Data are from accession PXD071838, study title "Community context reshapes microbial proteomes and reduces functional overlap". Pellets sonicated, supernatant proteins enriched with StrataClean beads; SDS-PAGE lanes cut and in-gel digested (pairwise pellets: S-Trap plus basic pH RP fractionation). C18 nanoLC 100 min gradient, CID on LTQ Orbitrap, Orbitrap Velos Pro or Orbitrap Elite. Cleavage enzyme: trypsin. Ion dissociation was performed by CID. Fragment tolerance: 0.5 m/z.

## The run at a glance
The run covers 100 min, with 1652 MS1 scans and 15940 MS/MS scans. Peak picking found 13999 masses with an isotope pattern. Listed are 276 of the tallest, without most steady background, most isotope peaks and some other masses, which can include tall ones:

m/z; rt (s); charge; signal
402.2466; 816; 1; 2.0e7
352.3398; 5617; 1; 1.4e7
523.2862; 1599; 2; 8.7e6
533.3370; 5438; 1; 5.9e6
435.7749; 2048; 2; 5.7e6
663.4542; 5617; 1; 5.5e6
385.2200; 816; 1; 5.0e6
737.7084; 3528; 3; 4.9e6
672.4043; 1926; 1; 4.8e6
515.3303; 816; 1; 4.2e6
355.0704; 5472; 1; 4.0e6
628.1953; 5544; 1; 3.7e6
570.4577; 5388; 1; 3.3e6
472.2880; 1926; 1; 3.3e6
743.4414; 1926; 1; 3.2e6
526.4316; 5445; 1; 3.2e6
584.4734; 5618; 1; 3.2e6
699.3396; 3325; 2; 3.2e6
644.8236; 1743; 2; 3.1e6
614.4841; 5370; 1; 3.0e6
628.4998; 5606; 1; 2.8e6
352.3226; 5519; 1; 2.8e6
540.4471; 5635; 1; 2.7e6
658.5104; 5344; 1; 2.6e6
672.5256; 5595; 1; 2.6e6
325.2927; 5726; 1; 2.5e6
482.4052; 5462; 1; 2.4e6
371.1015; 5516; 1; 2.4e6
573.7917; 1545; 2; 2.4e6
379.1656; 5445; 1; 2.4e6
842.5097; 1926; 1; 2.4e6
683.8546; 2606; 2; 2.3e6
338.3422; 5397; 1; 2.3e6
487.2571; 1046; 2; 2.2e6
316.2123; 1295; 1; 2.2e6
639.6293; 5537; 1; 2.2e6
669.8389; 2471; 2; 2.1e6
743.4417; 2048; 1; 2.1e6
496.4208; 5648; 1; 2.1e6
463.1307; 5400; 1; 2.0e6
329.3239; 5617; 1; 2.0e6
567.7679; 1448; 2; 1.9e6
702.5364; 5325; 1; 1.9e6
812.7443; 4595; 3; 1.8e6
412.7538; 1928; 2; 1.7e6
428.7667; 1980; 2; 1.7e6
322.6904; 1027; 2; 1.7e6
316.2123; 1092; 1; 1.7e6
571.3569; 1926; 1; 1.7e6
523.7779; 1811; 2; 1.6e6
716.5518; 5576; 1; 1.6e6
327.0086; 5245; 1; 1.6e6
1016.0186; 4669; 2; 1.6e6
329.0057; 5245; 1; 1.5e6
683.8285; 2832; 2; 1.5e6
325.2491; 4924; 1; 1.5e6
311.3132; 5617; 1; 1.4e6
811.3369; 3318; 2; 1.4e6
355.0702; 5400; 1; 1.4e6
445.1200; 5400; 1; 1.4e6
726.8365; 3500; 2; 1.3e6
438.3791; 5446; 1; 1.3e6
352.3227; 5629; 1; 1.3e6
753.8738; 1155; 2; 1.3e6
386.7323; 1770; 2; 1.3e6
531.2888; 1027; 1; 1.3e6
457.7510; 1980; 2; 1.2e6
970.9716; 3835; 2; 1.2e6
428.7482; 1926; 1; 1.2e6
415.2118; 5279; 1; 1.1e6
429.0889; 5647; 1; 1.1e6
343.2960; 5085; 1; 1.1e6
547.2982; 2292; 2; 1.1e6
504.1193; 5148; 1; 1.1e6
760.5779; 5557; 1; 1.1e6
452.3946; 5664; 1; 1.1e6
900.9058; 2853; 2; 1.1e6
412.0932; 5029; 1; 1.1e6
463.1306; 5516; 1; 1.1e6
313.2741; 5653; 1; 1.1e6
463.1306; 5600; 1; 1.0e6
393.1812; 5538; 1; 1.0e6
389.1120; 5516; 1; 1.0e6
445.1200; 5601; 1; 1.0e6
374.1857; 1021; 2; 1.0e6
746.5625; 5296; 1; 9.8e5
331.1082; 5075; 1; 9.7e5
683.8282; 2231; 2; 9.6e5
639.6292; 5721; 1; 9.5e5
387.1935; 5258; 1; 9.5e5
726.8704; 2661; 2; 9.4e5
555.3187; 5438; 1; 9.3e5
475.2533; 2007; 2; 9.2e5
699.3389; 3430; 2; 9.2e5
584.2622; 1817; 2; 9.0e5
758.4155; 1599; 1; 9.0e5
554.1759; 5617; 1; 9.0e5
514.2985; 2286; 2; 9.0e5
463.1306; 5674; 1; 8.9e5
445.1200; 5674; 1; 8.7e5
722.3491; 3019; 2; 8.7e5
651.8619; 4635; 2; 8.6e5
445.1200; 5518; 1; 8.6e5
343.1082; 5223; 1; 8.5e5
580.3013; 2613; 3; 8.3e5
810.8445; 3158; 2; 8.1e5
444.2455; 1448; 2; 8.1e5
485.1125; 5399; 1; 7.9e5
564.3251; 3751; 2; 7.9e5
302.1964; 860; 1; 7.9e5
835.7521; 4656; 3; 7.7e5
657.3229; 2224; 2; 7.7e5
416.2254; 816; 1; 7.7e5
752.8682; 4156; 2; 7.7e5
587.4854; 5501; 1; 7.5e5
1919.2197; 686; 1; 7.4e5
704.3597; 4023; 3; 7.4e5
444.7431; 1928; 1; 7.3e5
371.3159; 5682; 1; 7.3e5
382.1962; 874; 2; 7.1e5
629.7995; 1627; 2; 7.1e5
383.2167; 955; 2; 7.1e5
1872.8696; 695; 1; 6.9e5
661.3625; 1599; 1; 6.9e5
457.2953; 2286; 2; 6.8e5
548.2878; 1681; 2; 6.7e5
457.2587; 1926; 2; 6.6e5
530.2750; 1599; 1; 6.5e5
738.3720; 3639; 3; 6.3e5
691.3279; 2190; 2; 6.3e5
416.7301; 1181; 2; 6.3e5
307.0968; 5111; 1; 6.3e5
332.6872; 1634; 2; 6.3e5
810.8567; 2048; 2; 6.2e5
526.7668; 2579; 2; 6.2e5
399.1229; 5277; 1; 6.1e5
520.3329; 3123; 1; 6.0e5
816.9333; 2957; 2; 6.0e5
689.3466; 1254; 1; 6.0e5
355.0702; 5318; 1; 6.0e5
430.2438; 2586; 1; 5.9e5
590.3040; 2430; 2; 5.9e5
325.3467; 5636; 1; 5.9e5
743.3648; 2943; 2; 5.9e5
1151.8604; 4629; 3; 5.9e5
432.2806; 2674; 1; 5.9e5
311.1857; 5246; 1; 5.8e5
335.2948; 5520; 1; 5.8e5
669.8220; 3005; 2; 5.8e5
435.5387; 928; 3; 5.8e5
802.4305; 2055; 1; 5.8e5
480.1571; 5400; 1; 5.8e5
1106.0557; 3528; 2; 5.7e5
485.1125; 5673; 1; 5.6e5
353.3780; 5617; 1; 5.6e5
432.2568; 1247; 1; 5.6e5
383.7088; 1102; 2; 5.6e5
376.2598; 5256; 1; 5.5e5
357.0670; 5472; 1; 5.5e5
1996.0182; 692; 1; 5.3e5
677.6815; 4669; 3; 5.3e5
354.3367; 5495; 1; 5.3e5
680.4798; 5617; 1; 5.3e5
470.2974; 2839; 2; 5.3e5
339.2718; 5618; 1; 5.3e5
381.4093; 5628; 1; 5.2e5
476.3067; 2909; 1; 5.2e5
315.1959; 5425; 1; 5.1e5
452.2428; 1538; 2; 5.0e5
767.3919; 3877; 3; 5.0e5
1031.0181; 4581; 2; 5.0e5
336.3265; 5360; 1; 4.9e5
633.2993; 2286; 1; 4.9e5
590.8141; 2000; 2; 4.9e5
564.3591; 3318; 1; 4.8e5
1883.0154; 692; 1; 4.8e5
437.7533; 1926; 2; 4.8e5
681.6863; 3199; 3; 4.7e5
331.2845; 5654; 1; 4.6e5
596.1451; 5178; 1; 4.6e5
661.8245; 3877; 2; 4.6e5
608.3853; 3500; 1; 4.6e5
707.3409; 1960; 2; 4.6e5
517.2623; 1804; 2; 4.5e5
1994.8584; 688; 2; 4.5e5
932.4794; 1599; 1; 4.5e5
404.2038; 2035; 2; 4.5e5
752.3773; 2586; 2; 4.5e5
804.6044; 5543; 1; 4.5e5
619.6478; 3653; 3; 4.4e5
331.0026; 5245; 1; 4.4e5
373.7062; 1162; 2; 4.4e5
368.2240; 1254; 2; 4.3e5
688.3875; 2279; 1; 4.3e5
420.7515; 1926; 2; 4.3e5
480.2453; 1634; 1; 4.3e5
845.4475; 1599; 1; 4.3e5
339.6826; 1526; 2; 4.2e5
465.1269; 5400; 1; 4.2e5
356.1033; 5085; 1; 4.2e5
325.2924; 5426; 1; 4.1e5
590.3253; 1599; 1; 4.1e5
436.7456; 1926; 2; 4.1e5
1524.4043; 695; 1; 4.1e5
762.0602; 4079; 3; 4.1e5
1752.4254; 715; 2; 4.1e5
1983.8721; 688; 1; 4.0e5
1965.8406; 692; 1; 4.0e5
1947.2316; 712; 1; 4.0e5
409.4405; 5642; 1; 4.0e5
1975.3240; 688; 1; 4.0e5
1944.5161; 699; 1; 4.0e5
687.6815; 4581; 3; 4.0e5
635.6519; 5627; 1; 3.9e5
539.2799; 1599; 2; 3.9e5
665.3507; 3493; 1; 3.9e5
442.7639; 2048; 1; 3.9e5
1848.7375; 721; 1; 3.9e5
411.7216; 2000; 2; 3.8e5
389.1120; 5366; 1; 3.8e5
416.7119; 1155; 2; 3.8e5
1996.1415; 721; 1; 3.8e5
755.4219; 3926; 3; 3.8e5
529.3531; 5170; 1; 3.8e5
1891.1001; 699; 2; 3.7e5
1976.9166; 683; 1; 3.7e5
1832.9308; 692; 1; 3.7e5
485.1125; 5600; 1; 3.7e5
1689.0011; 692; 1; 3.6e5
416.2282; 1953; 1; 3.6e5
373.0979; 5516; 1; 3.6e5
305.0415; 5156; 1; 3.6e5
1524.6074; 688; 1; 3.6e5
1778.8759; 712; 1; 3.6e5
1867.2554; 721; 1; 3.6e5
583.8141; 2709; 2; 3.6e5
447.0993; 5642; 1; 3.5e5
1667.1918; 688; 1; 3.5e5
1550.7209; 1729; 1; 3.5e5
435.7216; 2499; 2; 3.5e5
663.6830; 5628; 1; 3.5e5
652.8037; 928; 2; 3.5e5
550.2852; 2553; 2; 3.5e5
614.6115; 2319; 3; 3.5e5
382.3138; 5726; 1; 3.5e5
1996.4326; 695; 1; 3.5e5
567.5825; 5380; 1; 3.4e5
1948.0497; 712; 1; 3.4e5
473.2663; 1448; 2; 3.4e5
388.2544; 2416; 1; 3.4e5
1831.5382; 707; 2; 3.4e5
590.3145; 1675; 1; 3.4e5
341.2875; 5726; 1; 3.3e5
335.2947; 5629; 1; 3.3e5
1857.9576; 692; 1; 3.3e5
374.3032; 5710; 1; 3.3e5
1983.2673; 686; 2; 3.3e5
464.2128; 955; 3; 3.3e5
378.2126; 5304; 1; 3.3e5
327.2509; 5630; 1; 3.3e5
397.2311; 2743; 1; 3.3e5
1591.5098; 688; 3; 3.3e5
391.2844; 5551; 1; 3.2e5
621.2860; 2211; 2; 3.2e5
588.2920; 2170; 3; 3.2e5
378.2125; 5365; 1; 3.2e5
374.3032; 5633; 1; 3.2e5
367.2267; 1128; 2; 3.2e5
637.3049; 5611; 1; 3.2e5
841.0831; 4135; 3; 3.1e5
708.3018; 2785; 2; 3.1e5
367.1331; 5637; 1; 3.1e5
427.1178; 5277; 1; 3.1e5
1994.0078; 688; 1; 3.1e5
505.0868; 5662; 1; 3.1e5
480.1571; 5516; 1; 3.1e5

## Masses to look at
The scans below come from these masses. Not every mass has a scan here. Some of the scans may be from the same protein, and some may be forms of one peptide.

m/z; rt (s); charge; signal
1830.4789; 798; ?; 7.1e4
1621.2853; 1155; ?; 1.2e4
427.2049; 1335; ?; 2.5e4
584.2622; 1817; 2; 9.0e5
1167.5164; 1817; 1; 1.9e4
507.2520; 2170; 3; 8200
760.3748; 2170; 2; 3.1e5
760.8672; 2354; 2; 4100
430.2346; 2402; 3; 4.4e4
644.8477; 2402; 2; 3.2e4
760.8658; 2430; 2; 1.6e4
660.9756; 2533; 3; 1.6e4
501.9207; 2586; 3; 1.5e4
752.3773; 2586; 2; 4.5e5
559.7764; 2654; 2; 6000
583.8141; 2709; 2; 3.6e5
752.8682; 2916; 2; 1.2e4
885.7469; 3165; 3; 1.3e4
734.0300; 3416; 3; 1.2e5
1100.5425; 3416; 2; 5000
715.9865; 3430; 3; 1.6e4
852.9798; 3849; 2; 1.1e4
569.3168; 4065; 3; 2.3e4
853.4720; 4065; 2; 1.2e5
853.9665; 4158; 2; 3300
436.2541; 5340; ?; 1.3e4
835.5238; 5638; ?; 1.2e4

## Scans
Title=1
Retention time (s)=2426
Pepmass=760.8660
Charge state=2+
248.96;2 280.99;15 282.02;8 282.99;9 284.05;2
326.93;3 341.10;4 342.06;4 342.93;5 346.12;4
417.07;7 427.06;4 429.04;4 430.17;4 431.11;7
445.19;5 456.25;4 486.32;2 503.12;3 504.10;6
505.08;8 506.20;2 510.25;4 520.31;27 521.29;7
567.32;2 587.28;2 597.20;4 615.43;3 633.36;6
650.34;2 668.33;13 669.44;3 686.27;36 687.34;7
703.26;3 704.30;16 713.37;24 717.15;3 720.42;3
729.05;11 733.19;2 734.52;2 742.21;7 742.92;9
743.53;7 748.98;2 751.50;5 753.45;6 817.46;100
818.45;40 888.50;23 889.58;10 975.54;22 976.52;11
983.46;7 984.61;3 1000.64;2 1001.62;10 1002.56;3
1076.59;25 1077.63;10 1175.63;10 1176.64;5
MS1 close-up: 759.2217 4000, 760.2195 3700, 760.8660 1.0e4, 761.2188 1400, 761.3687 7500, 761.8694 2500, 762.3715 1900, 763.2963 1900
Peptide: TN(deam)EVTSAPSLPM(ox)TR
Estimated probability: 0.95
From: Listeria/Bacterioides repeat-containing protein (SAMN02745229_03511, A0A1M6DFM6, Butyrivibrio fibrisolvens)
Fragment matches: 817.46 [y7]; 818.45 [y7 iso1]; 686.27 [b7-H2O]; 520.31 [y4]; 1076.59 [y10]; 888.50 [y8]; 975.54 [y9]; 704.30 [b7]; 976.52 [y9 iso1]; 1077.63 [y10 iso1]; 1175.63 [y11]; 889.58 [y8 iso1]; 1001.62 [b10]; 521.29 [y4 iso1]; 983.46 [b10-H2O]; 445.19 [b4]; 1176.64 [y11 iso1]; 346.12 [b3]; 720.42 [y6]; 1002.56 [b10 iso1]

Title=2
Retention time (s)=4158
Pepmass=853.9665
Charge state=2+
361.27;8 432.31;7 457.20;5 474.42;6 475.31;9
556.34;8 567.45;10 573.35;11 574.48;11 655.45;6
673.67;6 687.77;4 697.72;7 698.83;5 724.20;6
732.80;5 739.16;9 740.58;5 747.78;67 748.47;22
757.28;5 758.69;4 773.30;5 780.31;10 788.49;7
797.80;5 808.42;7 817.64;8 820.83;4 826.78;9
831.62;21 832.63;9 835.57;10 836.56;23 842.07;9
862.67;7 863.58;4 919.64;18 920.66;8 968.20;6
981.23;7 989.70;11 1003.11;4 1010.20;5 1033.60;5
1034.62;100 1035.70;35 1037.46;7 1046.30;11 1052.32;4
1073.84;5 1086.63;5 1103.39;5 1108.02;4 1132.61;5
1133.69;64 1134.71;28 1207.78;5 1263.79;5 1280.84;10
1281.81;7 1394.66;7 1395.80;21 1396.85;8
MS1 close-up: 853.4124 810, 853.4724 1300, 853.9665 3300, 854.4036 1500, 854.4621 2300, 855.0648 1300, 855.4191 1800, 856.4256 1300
Peptide: LVVN(deam)FVN(deam)GDTTIATIK
Estimated probability: 0.85
From: Listeria/Bacterioides repeat-containing protein (SAMN02745229_03511, A0A1M6DFM6, Butyrivibrio fibrisolvens)
Fragment matches: 1034.62 [y10]; 747.78 [y14++ or y7]; 1133.69 [y11]; 1035.70 [y10 iso1]; 1134.71 [y11 iso1]; 1395.80 [y13]; 919.64 [y9]; 567.45 [y11++]; 1280.84 [y12]; 739.16 [y14-H2O++]; 1396.85 [y13 iso1]; 361.27 [y3]; 556.34 [b5-H2O]; 817.64 [a8]; 920.66 [y9 iso1]; 432.31 [y4]; 862.67 [y8]; 1281.81 [y12 iso1]; 788.49 [b7]; 655.45 [b6-H2O]; 1263.79 [y12-NH3]; 1033.60 [a10]; 863.58 [y8 iso1]

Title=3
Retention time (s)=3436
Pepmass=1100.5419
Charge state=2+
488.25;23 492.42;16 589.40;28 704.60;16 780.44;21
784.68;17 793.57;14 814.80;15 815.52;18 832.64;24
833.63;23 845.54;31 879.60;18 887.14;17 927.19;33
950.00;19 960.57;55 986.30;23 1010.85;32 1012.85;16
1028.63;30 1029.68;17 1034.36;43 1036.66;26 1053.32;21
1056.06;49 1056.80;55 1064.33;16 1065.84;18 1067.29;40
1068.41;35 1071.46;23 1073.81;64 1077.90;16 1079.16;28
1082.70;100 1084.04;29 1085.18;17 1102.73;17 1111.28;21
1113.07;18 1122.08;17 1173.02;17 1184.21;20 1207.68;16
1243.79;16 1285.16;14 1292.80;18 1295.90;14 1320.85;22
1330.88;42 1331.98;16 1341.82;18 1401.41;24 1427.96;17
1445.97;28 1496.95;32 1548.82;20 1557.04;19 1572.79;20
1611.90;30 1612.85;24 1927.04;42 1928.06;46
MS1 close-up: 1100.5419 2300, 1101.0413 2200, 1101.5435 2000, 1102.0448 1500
Peptide: VTFYDEDSAVLKQDTVDVR
Estimated probability: 0.99
From: Listeria/Bacterioides repeat-containing protein (SAMN02745229_03511, A0A1M6DFM6, Butyrivibrio fibrisolvens)
Fragment matches: 1073.81 [y9]; 960.57 [y8]; 1928.06 [b17 iso1]; 1927.04 [b17]; 1330.88 [y12]; 927.19 [y16++]; 1496.95 [b13]; 845.54 [y15++]; 1611.90 [b14]; 1028.63 [b9]; 589.40 [y5]; 1445.97 [y13]; 832.64 [y7]; 1612.85 [b14 iso1]; 488.25 [y4]; 1557.04 [y14-H2O]; 815.52 [y7-NH3]; 1173.02 [y10]; 1427.96 [y13-H2O]; 1029.68 [b9 iso1]; 704.60 [y6]; 1331.98 [y12 iso1]; 1243.79 [y11]

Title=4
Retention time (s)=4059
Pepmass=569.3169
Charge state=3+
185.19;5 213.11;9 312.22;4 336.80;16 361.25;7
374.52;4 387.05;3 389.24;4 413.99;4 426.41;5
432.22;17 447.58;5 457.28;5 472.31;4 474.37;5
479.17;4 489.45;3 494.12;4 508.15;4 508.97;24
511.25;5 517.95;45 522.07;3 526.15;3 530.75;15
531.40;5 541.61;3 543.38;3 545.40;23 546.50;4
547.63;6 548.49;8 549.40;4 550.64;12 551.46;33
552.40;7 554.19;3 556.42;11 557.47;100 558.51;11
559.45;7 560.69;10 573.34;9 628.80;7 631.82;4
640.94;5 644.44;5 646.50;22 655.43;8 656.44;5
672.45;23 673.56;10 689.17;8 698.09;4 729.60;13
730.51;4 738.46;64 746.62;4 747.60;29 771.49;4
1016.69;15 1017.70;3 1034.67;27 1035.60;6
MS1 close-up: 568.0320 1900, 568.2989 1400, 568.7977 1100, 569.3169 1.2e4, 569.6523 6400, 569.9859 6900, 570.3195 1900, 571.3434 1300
Against scan 2, the neutral mass is about 0.99 Da lighter. Recurring here: scan 2's y3, y4 and y10.
Peptide: LVVNFVN(deam)GDTTIATIK
Estimated probability: 0.90
From: Listeria/Bacterioides repeat-containing protein (SAMN02745229_03511, A0A1M6DFM6, Butyrivibrio fibrisolvens)
Fragment matches: 738.46 [y14-H2O++]; 517.95 [y10++]; 747.60 [y7 or y14++]; 1034.67 [y10]; 508.97 [y10-H2O++]; 545.40 [y5]; 672.45 [b6]; 646.50 [y6]; 432.22 [y4]; 336.80 [b6++]; 530.75 [b10++]; 729.60 [y7-H2O]; 556.42 [b5-NH3]; 573.34 [b5]; 213.11 [b2]; 655.43 [b6-NH3]; 361.25 [y3]; 1035.60 [y10 iso1]; 640.94 [y12++]; 185.19 [a2]; 426.41 [b4]; 698.09 [y13++]; 546.50 [y5 iso1]; 312.22 [b3]

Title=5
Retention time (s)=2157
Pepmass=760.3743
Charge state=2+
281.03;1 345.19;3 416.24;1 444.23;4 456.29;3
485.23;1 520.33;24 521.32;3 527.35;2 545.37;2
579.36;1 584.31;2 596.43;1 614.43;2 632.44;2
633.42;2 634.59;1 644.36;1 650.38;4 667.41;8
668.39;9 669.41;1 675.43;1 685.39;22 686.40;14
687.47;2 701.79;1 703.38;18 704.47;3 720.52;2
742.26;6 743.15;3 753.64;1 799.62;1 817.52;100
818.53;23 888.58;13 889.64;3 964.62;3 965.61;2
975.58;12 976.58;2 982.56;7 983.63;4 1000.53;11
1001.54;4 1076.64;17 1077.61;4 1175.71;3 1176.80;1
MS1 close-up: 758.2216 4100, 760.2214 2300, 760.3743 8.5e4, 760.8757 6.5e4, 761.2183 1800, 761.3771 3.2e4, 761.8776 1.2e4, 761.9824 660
Compared with scan 1, the neutral mass is about 0.98 Da lighter. Recurring here: scan 1's y4, y6, y7, y8, y9, y10 and y11.
Peptide: TNEVTSAPSLPM(ox)TR
Estimated probability: 0.99
From: Listeria/Bacterioides repeat-containing protein (SAMN02745229_03511, A0A1M6DFM6, Butyrivibrio fibrisolvens)
Fragment matches: 817.52 [y7]; 520.33 [y4]; 818.53 [y7 iso1]; 685.39 [b7-H2O]; 703.38 [b7]; 1076.64 [y10]; 888.58 [y8]; 975.58 [y9]; 1000.53 [b10]; 982.56 [b10-H2O]; 1077.61 [y10 iso1]; 444.23 [b4]; 1001.54 [b10 iso1]; 1175.71 [y11]; 521.32 [y4 iso1]; 704.47 [b7 iso1]; 889.64 [y8 iso1]; 345.19 [b3]; 632.44 [b6]; 633.42 [y5]; 720.52 [y6]; 976.58 [y9 iso1]; 614.43 [b6-H2O]; 545.37 [b5]; 527.35 [b5-H2O]; 1176.80 [y11 iso1]; 634.59 [y5 iso1]

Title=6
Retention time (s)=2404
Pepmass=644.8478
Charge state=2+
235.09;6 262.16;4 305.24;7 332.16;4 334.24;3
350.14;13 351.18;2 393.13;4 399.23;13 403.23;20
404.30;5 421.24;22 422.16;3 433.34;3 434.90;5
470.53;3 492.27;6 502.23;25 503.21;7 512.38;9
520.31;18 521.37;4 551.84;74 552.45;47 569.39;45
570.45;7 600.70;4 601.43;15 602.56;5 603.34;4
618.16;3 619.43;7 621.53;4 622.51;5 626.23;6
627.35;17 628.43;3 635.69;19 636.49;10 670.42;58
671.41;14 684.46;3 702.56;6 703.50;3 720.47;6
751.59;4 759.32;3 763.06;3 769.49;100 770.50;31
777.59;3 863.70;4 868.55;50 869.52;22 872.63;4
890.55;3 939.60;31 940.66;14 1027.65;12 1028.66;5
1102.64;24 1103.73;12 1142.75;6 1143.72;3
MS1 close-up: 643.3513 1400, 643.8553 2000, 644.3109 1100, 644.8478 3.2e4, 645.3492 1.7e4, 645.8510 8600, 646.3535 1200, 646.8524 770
Peptide: SVYAVVTGIHDK
Estimated probability: 0.99
From: Listeria/Bacterioides repeat-containing protein (SAMN02745229_03511, A0A1M6DFM6, Butyrivibrio fibrisolvens)
Fragment matches: 769.49 [y7]; 551.84 [y10++]; 670.42 [y6]; 868.55 [y8]; 569.39 [y5]; 939.60 [y9]; 770.50 [y7 iso1]; 502.23 [b5-H2O]; 1102.64 [y10]; 869.52 [y8 iso1]; 421.24 [b4]; 403.23 [b4-H2O]; 635.69 [p-H2O++]; 520.31 [b5]; 601.43 [b6-H2O or y11++]; 671.41 [y6 iso1]; 940.66 [y9 iso1]; 350.14 [b3]; 399.23 [y3]; 1103.73 [y10 iso1]; 1027.65 [b10]; 512.38 [y4]; 619.43 [b6]; 503.21 [b5-H2O iso1]; 570.45 [y5 iso1]; 702.56 [b7-H2O]; 492.27 [a5]; 1142.75 [b11]; 720.47 [b7]; 434.90 [y8++]; 1028.66 [b10 iso1]; 404.30 [b4-H2O iso1]; 521.37 [b5 iso1]; 872.63 [b9-H2O]; 262.16 [y2]; 332.16 [b3-H2O]; 777.59 [b8]; 890.55 [b9]; 1143.72 [b11 iso1]; 422.16 [b4 iso1]; 703.50 [b7-H2O iso1]; 351.18 [b3 iso1]

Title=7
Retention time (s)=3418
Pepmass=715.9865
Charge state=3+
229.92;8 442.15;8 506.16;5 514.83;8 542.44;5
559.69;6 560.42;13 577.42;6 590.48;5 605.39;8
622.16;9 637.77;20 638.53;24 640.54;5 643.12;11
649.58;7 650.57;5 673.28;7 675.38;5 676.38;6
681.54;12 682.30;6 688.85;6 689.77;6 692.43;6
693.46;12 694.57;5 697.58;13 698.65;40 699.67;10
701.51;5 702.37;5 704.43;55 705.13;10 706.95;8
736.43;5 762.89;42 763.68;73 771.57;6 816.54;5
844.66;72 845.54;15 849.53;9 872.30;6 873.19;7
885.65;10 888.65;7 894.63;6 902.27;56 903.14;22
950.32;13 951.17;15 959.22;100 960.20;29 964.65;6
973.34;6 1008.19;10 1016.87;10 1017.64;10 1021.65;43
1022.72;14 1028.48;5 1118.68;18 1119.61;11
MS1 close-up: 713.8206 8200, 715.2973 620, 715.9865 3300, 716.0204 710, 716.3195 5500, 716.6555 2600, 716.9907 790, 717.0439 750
Peptide: NDNDYSYRPGDIFNVNDK
Estimated probability: 0.99
From: Listeria/Bacterioides repeat-containing protein (SAMN02745229_03511, A0A1M6DFM6, Butyrivibrio fibrisolvens)
Fragment matches: 959.22 [y16++]; 844.66 [y14++]; 902.27 [y15++]; 1021.65 [y9]; 762.89 [y13++]; 637.77 [y11++]; 1118.68 [y10]; 1022.72 [y9 iso1]; 1119.61 [y10 iso1]; 1016.87 [y17++]; 622.16 [b5]; 849.53 [y7]; 514.83 [b8++]; 442.15 [b4-NH3]; 649.58 [b11++]; 559.69 [y10++]; 872.30 [b7]; 964.65 [y8]; 1028.48 [b8]; 736.43 [y6]

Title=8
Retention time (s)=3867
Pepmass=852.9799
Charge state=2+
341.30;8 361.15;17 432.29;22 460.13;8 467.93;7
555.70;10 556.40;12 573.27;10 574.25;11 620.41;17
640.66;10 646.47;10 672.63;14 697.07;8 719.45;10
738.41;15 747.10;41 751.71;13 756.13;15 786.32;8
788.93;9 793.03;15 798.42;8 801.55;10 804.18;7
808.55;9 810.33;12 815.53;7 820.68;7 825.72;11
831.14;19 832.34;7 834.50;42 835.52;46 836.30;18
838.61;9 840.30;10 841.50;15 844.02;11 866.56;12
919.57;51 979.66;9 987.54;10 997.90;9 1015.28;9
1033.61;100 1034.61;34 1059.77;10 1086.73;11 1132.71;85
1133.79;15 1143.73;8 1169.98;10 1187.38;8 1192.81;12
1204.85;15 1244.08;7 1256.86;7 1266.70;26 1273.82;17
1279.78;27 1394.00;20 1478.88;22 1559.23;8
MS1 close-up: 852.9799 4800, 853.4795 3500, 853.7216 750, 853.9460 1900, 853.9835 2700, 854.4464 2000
Relative to scan 4, this peptide measures about 0.98 Da lighter. Recurring here: that scan's b5, b6, y3, y4, y6 and y12++.
Peptide: LVVNFVNGDTTIATIK
Estimated probability: 0.99
From: Listeria/Bacterioides repeat-containing protein (SAMN02745229_03511, A0A1M6DFM6, Butyrivibrio fibrisolvens)
Fragment matches: 1033.61 [y10]; 1132.71 [y11]; 919.57 [y9]; 747.10 [y14++]; 1034.61 [y10 iso1]; 1279.78 [y12]; 432.29 [y4]; 1394.00 [y13]; 361.15 [y3]; 1273.82 [b12]; 1133.79 [y11 iso1]; 672.63 [b6]; 556.40 [b5-NH3]; 844.02 [p-H2O++]; 646.47 [y6]; 1059.77 [b10]; 640.66 [y12++]; 573.27 [b5]; 786.32 [b7]; 1143.73 [b11-NH3]; 815.53 [a8]; 1256.86 [b12-NH3]

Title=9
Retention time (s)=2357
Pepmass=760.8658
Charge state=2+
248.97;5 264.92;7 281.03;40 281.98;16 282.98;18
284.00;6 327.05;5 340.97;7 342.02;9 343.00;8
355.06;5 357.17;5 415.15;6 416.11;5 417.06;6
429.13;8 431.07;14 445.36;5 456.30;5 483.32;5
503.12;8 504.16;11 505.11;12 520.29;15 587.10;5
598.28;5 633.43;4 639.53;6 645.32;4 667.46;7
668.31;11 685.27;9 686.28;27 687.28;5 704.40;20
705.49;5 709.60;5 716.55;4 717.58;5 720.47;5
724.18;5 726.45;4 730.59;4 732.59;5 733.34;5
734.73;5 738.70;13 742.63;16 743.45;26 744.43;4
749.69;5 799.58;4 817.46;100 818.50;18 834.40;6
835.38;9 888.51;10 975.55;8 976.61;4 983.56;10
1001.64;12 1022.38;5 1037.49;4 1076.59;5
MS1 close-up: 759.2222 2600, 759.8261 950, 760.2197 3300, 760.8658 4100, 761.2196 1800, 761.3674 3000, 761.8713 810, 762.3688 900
Same precursor as scan 1. Recurring here: that scan's b7, b10, y4, y6, y7, y8, y9 and y10.
Peptide: TN(deam)EVTSAPSLPM(ox)TR
Estimated probability: 0.95
From: Listeria/Bacterioides repeat-containing protein (SAMN02745229_03511, A0A1M6DFM6, Butyrivibrio fibrisolvens)
Fragment matches: 817.46 [y7]; 686.28 [b7-H2O]; 704.40 [b7]; 818.50 [y7 iso1]; 520.29 [y4]; 1001.64 [b10]; 888.51 [y8]; 983.56 [b10-H2O]; 975.55 [y9]; 720.47 [y6]; 705.49 [b7 iso1]; 1076.59 [y10]; 976.61 [y9 iso1]; 633.43 [y5]

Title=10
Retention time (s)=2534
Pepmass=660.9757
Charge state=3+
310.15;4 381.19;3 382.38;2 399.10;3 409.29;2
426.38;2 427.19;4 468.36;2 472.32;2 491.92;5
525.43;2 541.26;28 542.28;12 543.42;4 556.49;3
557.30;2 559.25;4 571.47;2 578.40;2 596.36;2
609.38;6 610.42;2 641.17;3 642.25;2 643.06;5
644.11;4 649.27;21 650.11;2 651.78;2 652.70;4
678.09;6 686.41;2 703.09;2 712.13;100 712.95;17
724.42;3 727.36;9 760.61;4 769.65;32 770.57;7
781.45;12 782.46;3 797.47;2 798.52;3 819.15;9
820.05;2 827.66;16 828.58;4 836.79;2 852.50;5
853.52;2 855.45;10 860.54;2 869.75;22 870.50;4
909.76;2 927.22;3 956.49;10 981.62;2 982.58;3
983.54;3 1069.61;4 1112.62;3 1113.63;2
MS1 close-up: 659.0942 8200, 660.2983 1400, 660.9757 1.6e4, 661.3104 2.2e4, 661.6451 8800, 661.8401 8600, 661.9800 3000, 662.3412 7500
Peptide: QDTVDVRADEAGDGLEYK
Estimated probability: 0.99
From: Listeria/Bacterioides repeat-containing protein (SAMN02745229_03511, A0A1M6DFM6, Butyrivibrio fibrisolvens)
Fragment matches: 712.13 [y13++]; 769.65 [y14++]; 541.26 [b5-H2O]; 869.75 [y16++]; 827.66 [b16-H2O++]; 781.45 [y7]; 819.15 [y15++]; 609.38 [y5]; 852.50 [y8]; 310.15 [y2]; 559.25 [b5]; 427.19 [b4-NH3]; 724.42 [y6]; 927.22 [y17++]; 782.46 [y7 iso1]; 983.54 [b9-NH3]; 981.62 [y9]; 853.52 [y8 iso1]; 610.42 [y5 iso1]

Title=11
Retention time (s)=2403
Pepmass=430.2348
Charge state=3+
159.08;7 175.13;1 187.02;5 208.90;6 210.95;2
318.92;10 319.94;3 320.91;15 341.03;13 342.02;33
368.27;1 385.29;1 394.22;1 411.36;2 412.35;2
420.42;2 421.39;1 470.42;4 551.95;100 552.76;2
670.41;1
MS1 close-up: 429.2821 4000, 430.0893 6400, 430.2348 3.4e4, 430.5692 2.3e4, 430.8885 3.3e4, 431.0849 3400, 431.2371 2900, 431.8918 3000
Peptide: SVYAVVTGIHDK
Estimated probability: 0.90
From: Listeria/Bacterioides repeat-containing protein (SAMN02745229_03511, A0A1M6DFM6, Butyrivibrio fibrisolvens)
Fragment matches: 551.95 [y10++]; 159.08 [a2]; 187.02 [b2]; 470.42 [y9++]; 670.41 [y6]

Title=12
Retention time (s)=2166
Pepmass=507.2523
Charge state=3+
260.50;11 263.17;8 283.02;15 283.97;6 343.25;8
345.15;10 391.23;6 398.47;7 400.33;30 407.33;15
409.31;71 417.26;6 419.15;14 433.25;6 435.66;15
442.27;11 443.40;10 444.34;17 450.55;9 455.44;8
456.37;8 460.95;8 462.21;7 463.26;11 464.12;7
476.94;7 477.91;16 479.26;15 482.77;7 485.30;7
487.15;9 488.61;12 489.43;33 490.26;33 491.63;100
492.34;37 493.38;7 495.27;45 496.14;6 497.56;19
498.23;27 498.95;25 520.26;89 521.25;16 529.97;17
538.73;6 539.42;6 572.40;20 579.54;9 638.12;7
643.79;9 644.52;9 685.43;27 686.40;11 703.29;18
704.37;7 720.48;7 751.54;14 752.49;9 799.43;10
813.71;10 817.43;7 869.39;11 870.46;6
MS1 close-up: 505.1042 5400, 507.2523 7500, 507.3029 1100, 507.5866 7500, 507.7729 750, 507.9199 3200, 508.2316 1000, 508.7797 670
The same neutral mass as scan 5, in a different charge state and at about the same time. Shared peaks include that scan's b3, b7, y4, y6 and y7.
Peptide: TNEVTSAPSLPM(ox)TR
Estimated probability: 0.90
From: Listeria/Bacterioides repeat-containing protein (SAMN02745229_03511, A0A1M6DFM6, Butyrivibrio fibrisolvens)
Fragment matches: 491.63 [b10-H2O++]; 520.26 [y4]; 409.31 [y7++]; 400.33 [y7-H2O++ or b8++]; 703.29 [b7]; 444.34 [b9++ or b4]; 521.25 [y4 iso1]; 488.61 [y9++]; 345.15 [b3]; 817.43 [y7]; 720.48 [y6]; 704.37 [b7 iso1]; 538.73 [y10++]

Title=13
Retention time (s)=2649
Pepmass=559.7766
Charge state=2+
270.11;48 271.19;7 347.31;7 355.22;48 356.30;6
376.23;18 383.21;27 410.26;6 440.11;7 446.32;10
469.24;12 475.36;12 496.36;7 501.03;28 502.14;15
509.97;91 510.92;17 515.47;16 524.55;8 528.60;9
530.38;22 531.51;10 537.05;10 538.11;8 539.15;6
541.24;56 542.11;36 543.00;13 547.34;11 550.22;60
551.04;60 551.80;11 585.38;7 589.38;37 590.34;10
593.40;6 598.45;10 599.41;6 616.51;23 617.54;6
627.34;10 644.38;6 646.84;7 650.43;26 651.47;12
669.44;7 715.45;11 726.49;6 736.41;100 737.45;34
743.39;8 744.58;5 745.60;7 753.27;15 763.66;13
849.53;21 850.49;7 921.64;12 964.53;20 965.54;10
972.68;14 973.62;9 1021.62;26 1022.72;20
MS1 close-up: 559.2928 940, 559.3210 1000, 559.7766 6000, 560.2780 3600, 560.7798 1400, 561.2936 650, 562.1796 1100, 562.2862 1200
Relative to scan 7, this peptide measures about 1027.40 Da lighter. The peaks in common include scan 7's y6, y7, y8 and y9.
Peptide: PGDIFNVNDK
Estimated probability: 0.99
From: Listeria/Bacterioides repeat-containing protein (SAMN02745229_03511, A0A1M6DFM6, Butyrivibrio fibrisolvens)
Fragment matches: 736.41 [y6]; 551.04 [p-H2O++]; 355.22 [a4]; 270.11 [b3]; 589.38 [y5]; 737.45 [y6 iso1]; 383.21 [b4]; 1021.62 [y9]; 530.38 [b5]; 849.53 [y7]; 1022.72 [y9 iso1]; 964.53 [y8]; 376.23 [y3]; 475.36 [y4]; 715.45 [a7]; 627.34 [b6-NH3]; 590.34 [y5 iso1]; 965.54 [y8 iso1]; 531.51 [b5 iso1]; 743.39 [b7]; 850.49 [y7 iso1]; 726.49 [b7-NH3]; 644.38 [b6]

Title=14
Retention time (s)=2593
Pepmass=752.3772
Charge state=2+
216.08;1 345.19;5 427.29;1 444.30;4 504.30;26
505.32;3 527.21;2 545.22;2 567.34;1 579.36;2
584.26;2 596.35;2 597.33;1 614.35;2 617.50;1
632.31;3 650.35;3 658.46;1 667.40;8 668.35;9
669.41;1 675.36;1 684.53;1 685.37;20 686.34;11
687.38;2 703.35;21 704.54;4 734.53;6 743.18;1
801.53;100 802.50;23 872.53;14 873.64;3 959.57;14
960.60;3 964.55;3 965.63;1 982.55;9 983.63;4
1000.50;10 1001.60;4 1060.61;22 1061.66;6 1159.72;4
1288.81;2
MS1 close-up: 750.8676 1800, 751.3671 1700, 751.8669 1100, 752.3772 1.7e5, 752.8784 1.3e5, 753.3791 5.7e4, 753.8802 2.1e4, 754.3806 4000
Against scan 5, this peptide measures about 15.99 Da lighter. Shared peaks include that scan's b3, b4, b5, b6, b7 and b10. Moved by the same mass: scan 5's y4 to 504.30, y5 to 617.50, y7 to 801.53, y8 to 872.53, y9 to 959.57.
Peptide: TNEVTSAPSLPMTR
Estimated probability: 0.99
From: Listeria/Bacterioides repeat-containing protein (SAMN02745229_03511, A0A1M6DFM6, Butyrivibrio fibrisolvens)
Fragment matches: 801.53 [y7]; 504.30 [y4]; 802.50 [y7 iso1]; 1060.61 [y10]; 703.35 [b7]; 685.37 [b7-H2O]; 872.53 [y8]; 959.57 [y9]; 1000.50 [b10]; 982.55 [b10-H2O]; 1061.66 [y10 iso1]; 345.19 [b3]; 1159.72 [y11]; 444.30 [b4]; 1001.60 [b10 iso1]; 873.64 [y8 iso1]; 960.60 [y9 iso1]; 632.31 [b6]; 505.32 [y4 iso1]; 545.22 [b5]; 614.35 [b6-H2O]; 617.50 [y5]; 427.29 [b4-NH3]

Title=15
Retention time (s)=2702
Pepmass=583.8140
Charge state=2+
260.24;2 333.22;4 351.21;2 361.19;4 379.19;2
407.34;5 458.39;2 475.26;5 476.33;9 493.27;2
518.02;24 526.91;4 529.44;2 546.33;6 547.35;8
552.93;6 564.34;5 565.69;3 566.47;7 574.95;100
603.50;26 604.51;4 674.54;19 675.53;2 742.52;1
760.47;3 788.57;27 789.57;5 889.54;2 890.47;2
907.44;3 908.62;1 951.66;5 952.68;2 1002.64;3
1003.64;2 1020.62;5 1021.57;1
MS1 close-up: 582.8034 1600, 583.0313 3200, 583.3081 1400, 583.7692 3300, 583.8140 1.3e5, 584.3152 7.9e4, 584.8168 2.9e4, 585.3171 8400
Peptide: GGTYNAPVFLK
Estimated probability: 0.99
From: Listeria/Bacterioides repeat-containing protein (SAMN02745229_03511, A0A1M6DFM6, Butyrivibrio fibrisolvens)
Fragment matches: 574.95 [p-H2O++]; 788.57 [y7]; 603.50 [y5]; 518.02 [y9-H2O++]; 674.54 [y6]; 476.33 [y8++ or b5-NH3]; 547.35 [b6-NH3]; 546.33 [b6-H2O]; 407.34 [y3]; 1020.62 [b10]; 951.66 [y8]; 564.34 [b6]; 789.57 [y7 iso1]; 475.26 [b5-H2O]; 526.91 [y9++]; 361.19 [b4-H2O]; 604.51 [y5 iso1]; 1002.64 [b10-H2O]; 760.47 [b8]; 907.44 [b9]; 675.53 [y6 iso1]; 493.27 [b5]; 260.24 [y2]; 351.21 [a4]; 889.54 [b9-H2O]; 952.68 [y8 iso1]; 742.52 [b8-H2O]; 1021.57 [b10 iso1]; 908.62 [b9 iso1]

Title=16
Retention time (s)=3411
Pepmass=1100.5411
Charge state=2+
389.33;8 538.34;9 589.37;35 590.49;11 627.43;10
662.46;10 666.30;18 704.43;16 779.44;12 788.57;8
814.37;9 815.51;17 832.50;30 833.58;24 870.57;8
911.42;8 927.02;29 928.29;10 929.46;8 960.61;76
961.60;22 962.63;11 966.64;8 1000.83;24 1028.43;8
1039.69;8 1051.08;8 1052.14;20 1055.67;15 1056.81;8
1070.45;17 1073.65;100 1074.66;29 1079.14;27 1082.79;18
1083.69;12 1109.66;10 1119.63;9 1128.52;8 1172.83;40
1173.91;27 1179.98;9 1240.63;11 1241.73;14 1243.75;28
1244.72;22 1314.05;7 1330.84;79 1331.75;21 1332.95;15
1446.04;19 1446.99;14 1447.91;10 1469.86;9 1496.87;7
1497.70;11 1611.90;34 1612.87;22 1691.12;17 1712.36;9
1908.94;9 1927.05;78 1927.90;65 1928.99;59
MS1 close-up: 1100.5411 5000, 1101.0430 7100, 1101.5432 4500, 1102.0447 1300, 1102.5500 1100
Same precursor as scan 3 and at about the same time. The peaks in common include that scan's y7, y8, y9, y10, y11, y12, y13 and y16++.
Peptide: VTFYDEDSAVLKQDTVDVR
Estimated probability: 0.99
From: Listeria/Bacterioides repeat-containing protein (SAMN02745229_03511, A0A1M6DFM6, Butyrivibrio fibrisolvens)
Fragment matches: 1073.65 [y9]; 1330.84 [y12]; 1927.05 [b17]; 960.61 [y8]; 1927.90 [b17 iso1]; 1172.83 [y10]; 589.37 [y5]; 1611.90 [b14]; 832.50 [y7]; 927.02 [y16++]; 1074.66 [y9 iso1]; 1243.75 [y11]; 1173.91 [y10 iso1]; 1000.83 [y17++]; 961.60 [y8 iso1]; 1612.87 [b14 iso1]; 1244.72 [y11 iso1]; 1331.75 [y12 iso1]; 1446.04 [y13]; 666.30 [y12++]; 815.51 [y7-NH3]; 704.43 [y6]; 1055.67 [y9-H2O]; 1446.99 [y13 iso1]; 590.49 [y5 iso1]; 1240.63 [b11]; 1109.66 [b10-H2O]; 814.37 [y7-H2O]; 1908.94 [b17-H2O]; 389.33 [y3]; 1051.08 [y18++]; 870.57 [b7]; 1028.43 [b9]; 1496.87 [b13]

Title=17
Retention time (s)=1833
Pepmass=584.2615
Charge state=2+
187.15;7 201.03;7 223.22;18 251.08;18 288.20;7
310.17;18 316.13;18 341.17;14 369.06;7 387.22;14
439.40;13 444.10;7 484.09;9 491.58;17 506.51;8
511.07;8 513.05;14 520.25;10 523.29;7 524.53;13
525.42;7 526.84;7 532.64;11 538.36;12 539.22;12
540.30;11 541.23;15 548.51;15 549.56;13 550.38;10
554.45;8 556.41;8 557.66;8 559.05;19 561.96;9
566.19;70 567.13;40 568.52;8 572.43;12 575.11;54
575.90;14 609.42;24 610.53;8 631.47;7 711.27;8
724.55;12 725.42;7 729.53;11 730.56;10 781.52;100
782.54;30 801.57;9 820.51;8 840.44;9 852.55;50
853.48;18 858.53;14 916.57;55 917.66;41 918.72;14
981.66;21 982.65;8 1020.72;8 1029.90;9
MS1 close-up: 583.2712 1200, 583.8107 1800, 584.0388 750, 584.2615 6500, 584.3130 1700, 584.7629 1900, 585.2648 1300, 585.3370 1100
Against scan 10, the neutral mass is about 813.40 Da lighter. Recurring here: scan 10's y2, y5, y6, y7, y8 and y9.
Peptide: ADEAGDGLEYK
Estimated probability: 0.99
From: Listeria/Bacterioides repeat-containing protein (SAMN02745229_03511, A0A1M6DFM6, Butyrivibrio fibrisolvens)
Fragment matches: 781.52 [y7]; 575.11 [p-H2O++]; 852.55 [y8]; 782.54 [y7 iso1]; 609.42 [y5]; 981.66 [y9]; 310.17 [y2]; 316.13 [b3]; 853.48 [y8 iso1]; 491.58 [y9++]; 541.23 [b6-H2O]; 858.53 [b9]; 387.22 [b4]; 439.40 [y3]; 724.55 [y6]; 729.53 [b8]; 840.44 [b9-H2O]; 711.27 [b8-H2O]; 982.65 [y9 iso1]; 610.53 [y5 iso1]; 444.10 [b5]; 187.15 [b2]; 369.06 [b4-H2O]; 288.20 [a3]

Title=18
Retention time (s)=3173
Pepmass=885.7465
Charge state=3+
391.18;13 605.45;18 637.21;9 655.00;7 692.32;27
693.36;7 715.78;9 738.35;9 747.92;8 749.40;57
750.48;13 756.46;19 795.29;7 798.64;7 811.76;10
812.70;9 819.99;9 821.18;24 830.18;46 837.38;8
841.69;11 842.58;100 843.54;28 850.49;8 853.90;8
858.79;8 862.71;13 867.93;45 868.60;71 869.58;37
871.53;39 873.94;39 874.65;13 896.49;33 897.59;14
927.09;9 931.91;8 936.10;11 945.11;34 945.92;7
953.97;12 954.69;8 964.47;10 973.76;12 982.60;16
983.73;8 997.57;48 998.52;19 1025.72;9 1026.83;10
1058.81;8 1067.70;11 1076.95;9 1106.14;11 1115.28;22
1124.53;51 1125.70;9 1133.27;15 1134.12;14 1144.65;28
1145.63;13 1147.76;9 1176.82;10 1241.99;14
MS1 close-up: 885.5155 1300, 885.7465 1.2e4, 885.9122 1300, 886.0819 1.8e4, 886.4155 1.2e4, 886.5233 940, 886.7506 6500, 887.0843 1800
Peptide: ANADAHAADSTVTTGQFTFGSTISER
Estimated probability: 0.99
From: Listeria/Bacterioides repeat-containing protein (SAMN02745229_03511, A0A1M6DFM6, Butyrivibrio fibrisolvens)
Fragment matches: 749.40 [y7]; 1124.53 [b12]; 997.57 [y9]; 830.18 [b17++]; 871.53 [b18-H2O++]; 945.11 [b19-H2O++]; 896.49 [y8]; 1144.65 [y10]; 692.32 [y6 or b15++]; 756.46 [b16++]; 998.52 [y9 iso1]; 605.45 [y5]; 982.60 [b20++]; 1133.27 [b23++]; 897.59 [y8 iso1]; 391.18 [y3]; 750.48 [y7 iso1]; 1145.63 [y10 iso1]; 953.97 [b19++]; 1067.70 [b22-H2O++]; 1176.82 [b24++]; 1125.70 [b12 iso1]; 715.78 [y13++]; 837.38 [b9]; 655.00 [b14-H2O++]

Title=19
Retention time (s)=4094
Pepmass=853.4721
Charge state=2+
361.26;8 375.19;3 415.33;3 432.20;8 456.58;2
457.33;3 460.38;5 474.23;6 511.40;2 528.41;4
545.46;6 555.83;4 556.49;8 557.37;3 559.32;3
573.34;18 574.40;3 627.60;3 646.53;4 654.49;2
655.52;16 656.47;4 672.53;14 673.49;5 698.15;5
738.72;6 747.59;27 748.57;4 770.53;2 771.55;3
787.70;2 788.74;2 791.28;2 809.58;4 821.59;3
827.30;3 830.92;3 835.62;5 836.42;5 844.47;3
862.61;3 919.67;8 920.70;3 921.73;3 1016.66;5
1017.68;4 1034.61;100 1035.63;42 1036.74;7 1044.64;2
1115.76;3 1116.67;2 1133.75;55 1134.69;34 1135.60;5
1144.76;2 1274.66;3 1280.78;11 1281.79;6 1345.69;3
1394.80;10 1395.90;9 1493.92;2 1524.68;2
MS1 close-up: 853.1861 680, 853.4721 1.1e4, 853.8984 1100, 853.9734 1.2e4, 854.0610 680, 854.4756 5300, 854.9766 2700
Same neutral mass as scan 4, in a different charge state. The peaks in common include scan 4's b5, b6, y3, y6 and y10.
Peptide: LVVNFVN(deam)GDTTIATIK
Estimated probability: 0.99
From: Listeria/Bacterioides repeat-containing protein (SAMN02745229_03511, A0A1M6DFM6, Butyrivibrio fibrisolvens)
Fragment matches: 1034.61 [y10]; 1133.75 [y11]; 1035.63 [y10 iso1]; 1134.69 [y11 iso1]; 747.59 [y7]; 573.34 [b5]; 655.52 [b6-NH3]; 672.53 [b6]; 1280.78 [y12]; 1394.80 [y13]; 1395.90 [y13 iso1]; 556.49 [b5-NH3]; 919.67 [y9]; 361.26 [y3]; 1281.79 [y12 iso1]; 460.38 [y9++]; 1016.66 [y10-H2O]; 673.49 [b6 iso1]; 646.53 [y6]; 656.47 [b6-NH3 iso1]; 748.57 [y7 iso1]; 528.41 [y5-NH3]; 862.61 [y8]; 557.37 [b5-NH3 iso1]; 1115.76 [y11-H2O]; 574.40 [b5 iso1]; 415.33 [y4-NH3]; 1274.66 [b12]; 1345.69 [b13]; 920.70 [y9 iso1]; 1493.92 [y14]; 770.53 [b7-NH3]; 654.49 [b6-H2O]

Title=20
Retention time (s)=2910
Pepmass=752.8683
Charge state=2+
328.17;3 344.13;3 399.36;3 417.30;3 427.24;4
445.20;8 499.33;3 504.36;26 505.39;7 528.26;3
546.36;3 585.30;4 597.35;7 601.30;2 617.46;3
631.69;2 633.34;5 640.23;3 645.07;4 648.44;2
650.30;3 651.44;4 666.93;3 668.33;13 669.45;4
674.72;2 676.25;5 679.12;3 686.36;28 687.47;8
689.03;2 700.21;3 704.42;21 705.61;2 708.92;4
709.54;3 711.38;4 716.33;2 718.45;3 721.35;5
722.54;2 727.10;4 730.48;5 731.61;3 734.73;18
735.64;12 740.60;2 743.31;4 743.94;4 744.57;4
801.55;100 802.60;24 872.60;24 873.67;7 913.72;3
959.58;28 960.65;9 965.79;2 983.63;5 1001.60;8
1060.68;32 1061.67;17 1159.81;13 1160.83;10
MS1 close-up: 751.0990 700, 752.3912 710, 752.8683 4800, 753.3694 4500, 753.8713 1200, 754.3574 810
Compared with scan 14, the neutral mass is about 0.98 Da heavier. Recurring here: scan 14's y4, y5, y7, y8, y9, y10 and y11.
Peptide: TN(deam)EVTSAPSLPMTR
Estimated probability: 0.95
From: Listeria/Bacterioides repeat-containing protein (SAMN02745229_03511, A0A1M6DFM6, Butyrivibrio fibrisolvens)
Fragment matches: 801.55 [y7]; 1060.68 [y10]; 686.36 [b7-H2O]; 959.58 [y9]; 504.36 [y4]; 802.60 [y7 iso1]; 872.60 [y8]; 704.42 [b7 or y6]; 1061.67 [y10 iso1]; 1159.81 [y11]; 1160.83 [y11 iso1]; 960.65 [y9 iso1]; 1001.60 [b10]; 873.67 [y8 iso1]; 505.39 [y4 iso1]; 983.63 [b10-H2O]; 633.34 [b6]; 427.24 [b4-H2O]; 528.26 [b5-H2O]; 328.17 [b3-H2O]; 417.30 [a4]; 546.36 [b5]; 617.46 [y5]

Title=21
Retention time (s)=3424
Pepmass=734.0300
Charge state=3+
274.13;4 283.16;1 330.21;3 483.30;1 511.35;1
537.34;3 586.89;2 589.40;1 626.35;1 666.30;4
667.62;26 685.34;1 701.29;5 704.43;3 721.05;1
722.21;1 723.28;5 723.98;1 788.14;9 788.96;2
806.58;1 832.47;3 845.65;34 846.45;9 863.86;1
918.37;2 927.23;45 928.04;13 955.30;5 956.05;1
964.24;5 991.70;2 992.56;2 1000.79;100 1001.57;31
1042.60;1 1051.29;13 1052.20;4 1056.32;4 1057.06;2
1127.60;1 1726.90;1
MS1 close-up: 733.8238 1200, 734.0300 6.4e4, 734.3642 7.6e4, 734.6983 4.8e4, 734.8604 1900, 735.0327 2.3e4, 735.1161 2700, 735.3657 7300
Same neutral mass as scan 16, in a different charge state and at about the same time. The peaks in common include scan 16's y5, y6, y7, y12++, y16++, y17++ and y18++.
Peptide: VTFYDEDSAVLKQDTVDVR
Estimated probability: 0.99
From: Listeria/Bacterioides repeat-containing protein (SAMN02745229_03511, A0A1M6DFM6, Butyrivibrio fibrisolvens)
Fragment matches: 1000.79 [y17++]; 927.23 [y16++]; 845.65 [y15++]; 667.62 [y17+++]; 1051.29 [y18++]; 788.14 [y14++]; 964.24 [b17++]; 701.29 [y18+++]; 723.28 [y13++]; 666.30 [y12++]; 274.13 [y2]; 537.34 [y9++]; 330.21 [b3-H2O]; 832.47 [y7]; 704.43 [y6]; 991.70 [y17-H2O++]; 589.40 [y5]; 626.35 [b5]; 1127.60 [b10]; 511.35 [b4]

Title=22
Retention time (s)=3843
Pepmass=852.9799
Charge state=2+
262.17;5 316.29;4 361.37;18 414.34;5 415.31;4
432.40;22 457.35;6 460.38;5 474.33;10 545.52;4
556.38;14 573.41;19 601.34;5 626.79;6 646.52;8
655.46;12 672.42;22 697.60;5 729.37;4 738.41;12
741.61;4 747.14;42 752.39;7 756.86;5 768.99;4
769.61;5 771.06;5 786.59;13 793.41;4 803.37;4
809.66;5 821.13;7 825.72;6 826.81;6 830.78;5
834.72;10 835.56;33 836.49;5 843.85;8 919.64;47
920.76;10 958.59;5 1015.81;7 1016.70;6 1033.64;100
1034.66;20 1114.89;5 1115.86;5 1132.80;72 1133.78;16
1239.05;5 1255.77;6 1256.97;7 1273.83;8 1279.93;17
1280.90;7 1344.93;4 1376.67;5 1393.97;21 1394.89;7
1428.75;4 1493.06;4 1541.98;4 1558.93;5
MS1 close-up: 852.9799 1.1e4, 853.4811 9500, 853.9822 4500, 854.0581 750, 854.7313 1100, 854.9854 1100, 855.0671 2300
The same precursor as scan 8 and at about the same time. Recurring here: that scan's y4, y6, y9, y10, y11, y12, y13 and y14++.
Peptide: LVVNFVNGDTTIATIK
Estimated probability: 0.99
From: Listeria/Bacterioides repeat-containing protein (SAMN02745229_03511, A0A1M6DFM6, Butyrivibrio fibrisolvens)
Fragment matches: 1033.64 [y10]; 1132.80 [y11]; 919.64 [y9]; 747.14 [y14++]; 432.40 [y4]; 672.42 [b6]; 1393.97 [y13]; 1034.66 [y10 iso1]; 573.41 [b5]; 361.37 [y3]; 1279.93 [y12]; 1133.78 [y11 iso1]; 556.38 [b5-NH3]; 786.59 [b7]; 655.46 [b6-NH3]; 920.76 [y9 iso1]; 646.52 [y6]; 1273.83 [b12]; 843.85 [p-H2O++]; 1394.89 [y13 iso1]; 1015.81 [y10-H2O]; 1280.90 [y12 iso1]; 1255.77 [b12-H2O]; 825.72 [b8-H2O]; 769.61 [b7-NH3]; 414.34 [y4-H2O]; 958.59 [b9]; 697.60 [y13++]; 460.38 [y9++]; 1558.93 [b15]; 1541.98 [b15-NH3]; 1493.06 [y14]; 545.52 [y5]; 1344.93 [b13]

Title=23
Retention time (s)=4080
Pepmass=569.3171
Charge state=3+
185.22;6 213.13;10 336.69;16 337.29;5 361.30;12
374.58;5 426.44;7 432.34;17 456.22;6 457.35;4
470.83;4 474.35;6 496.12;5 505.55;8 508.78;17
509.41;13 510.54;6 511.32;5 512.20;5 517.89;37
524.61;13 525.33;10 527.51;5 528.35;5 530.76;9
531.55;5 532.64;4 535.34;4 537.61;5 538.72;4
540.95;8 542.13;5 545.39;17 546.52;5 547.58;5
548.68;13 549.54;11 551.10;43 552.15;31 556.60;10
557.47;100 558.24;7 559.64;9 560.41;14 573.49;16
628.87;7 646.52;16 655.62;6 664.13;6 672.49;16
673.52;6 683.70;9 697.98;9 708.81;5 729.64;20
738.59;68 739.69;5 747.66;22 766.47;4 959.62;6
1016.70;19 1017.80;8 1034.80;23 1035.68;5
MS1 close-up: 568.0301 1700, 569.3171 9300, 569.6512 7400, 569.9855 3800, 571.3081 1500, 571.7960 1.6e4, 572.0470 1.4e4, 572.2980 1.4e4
The same neutral mass as scan 19, at another charge and at about the same time. Shared peaks include scan 19's b5, b6, y3 and y6.
Peptide: LVVNFVN(deam)GDTTIATIK
Estimated probability: 0.95
From: Listeria/Bacterioides repeat-containing protein (SAMN02745229_03511, A0A1M6DFM6, Butyrivibrio fibrisolvens)
Fragment matches: 738.59 [y14-H2O++]; 517.89 [y10++]; 747.66 [y14++ or y7]; 432.34 [y4]; 545.39 [y5]; 646.52 [y6]; 672.49 [b6]; 573.49 [b5]; 361.30 [y3]; 213.13 [b2]; 697.98 [y13++]; 530.76 [b10++]; 628.87 [b12-H2O++]; 426.44 [b4]; 959.62 [b9]; 185.22 [a2]; 527.51 [y5-H2O]; 546.52 [y5 iso1]

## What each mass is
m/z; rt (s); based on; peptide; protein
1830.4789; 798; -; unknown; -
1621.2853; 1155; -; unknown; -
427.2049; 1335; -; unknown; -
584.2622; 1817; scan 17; ADEAGDGLEYK; Listeria/Bacterioides repeat-containing protein (A0A1M6DFM6)
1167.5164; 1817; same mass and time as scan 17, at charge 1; ADEAGDGLEYK; Listeria/Bacterioides repeat-containing protein (A0A1M6DFM6)
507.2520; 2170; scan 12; TNEVTSAPSLPM(ox)TR; Listeria/Bacterioides repeat-containing protein (A0A1M6DFM6)
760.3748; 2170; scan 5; TNEVTSAPSLPM(ox)TR; Listeria/Bacterioides repeat-containing protein (A0A1M6DFM6)
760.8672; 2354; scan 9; TN(deam)EVTSAPSLPM(ox)TR; Listeria/Bacterioides repeat-containing protein (A0A1M6DFM6)
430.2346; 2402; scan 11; SVYAVVTGIHDK; Listeria/Bacterioides repeat-containing protein (A0A1M6DFM6)
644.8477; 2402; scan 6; SVYAVVTGIHDK; Listeria/Bacterioides repeat-containing protein (A0A1M6DFM6)
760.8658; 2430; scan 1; TN(deam)EVTSAPSLPM(ox)TR; Listeria/Bacterioides repeat-containing protein (A0A1M6DFM6)
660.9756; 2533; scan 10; QDTVDVRADEAGDGLEYK; Listeria/Bacterioides repeat-containing protein (A0A1M6DFM6)
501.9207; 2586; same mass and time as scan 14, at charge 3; TNEVTSAPSLPMTR; Listeria/Bacterioides repeat-containing protein (A0A1M6DFM6)
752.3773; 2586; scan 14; TNEVTSAPSLPMTR; Listeria/Bacterioides repeat-containing protein (A0A1M6DFM6)
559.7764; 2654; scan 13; PGDIFNVNDK; Listeria/Bacterioides repeat-containing protein (A0A1M6DFM6)
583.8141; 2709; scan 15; GGTYNAPVFLK; Listeria/Bacterioides repeat-containing protein (A0A1M6DFM6)
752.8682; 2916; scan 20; TN(deam)EVTSAPSLPMTR; Listeria/Bacterioides repeat-containing protein (A0A1M6DFM6)
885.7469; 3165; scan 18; ANADAHAADSTVTTGQFTFGSTISER; Listeria/Bacterioides repeat-containing protein (A0A1M6DFM6)
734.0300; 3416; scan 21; VTFYDEDSAVLKQDTVDVR; Listeria/Bacterioides repeat-containing protein (A0A1M6DFM6)
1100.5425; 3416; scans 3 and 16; VTFYDEDSAVLKQDTVDVR; Listeria/Bacterioides repeat-containing protein (A0A1M6DFM6)
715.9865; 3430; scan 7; NDNDYSYRPGDIFNVNDK; Listeria/Bacterioides repeat-containing protein (A0A1M6DFM6)
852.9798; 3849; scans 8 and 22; LVVNFVNGDTTIATIK; Listeria/Bacterioides repeat-containing protein (A0A1M6DFM6)
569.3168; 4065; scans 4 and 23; LVVNFVN(deam)GDTTIATIK; Listeria/Bacterioides repeat-containing protein (A0A1M6DFM6)
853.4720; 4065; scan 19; LVVNFVN(deam)GDTTIATIK; Listeria/Bacterioides repeat-containing protein (A0A1M6DFM6)
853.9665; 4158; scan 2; LVVN(deam)FVN(deam)GDTTIATIK; Listeria/Bacterioides repeat-containing protein (A0A1M6DFM6)
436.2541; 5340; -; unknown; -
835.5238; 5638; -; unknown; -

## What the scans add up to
- Scans 1, 2, 3, 4, 5, 6, 7, 8, 9, 10, 11, 12, 13, 14, 15, 16, 17, 18, 19, 20, 21, 22 and 23: 10 peptides of Listeria/Bacterioides repeat-containing protein (SAMN02745229_03511, A0A1M6DFM6, Butyrivibrio fibrisolvens). These scans cover residues 541-552, 556-571, 648-677, 707-724, 751-775 and 788-813 of its 1639 residues.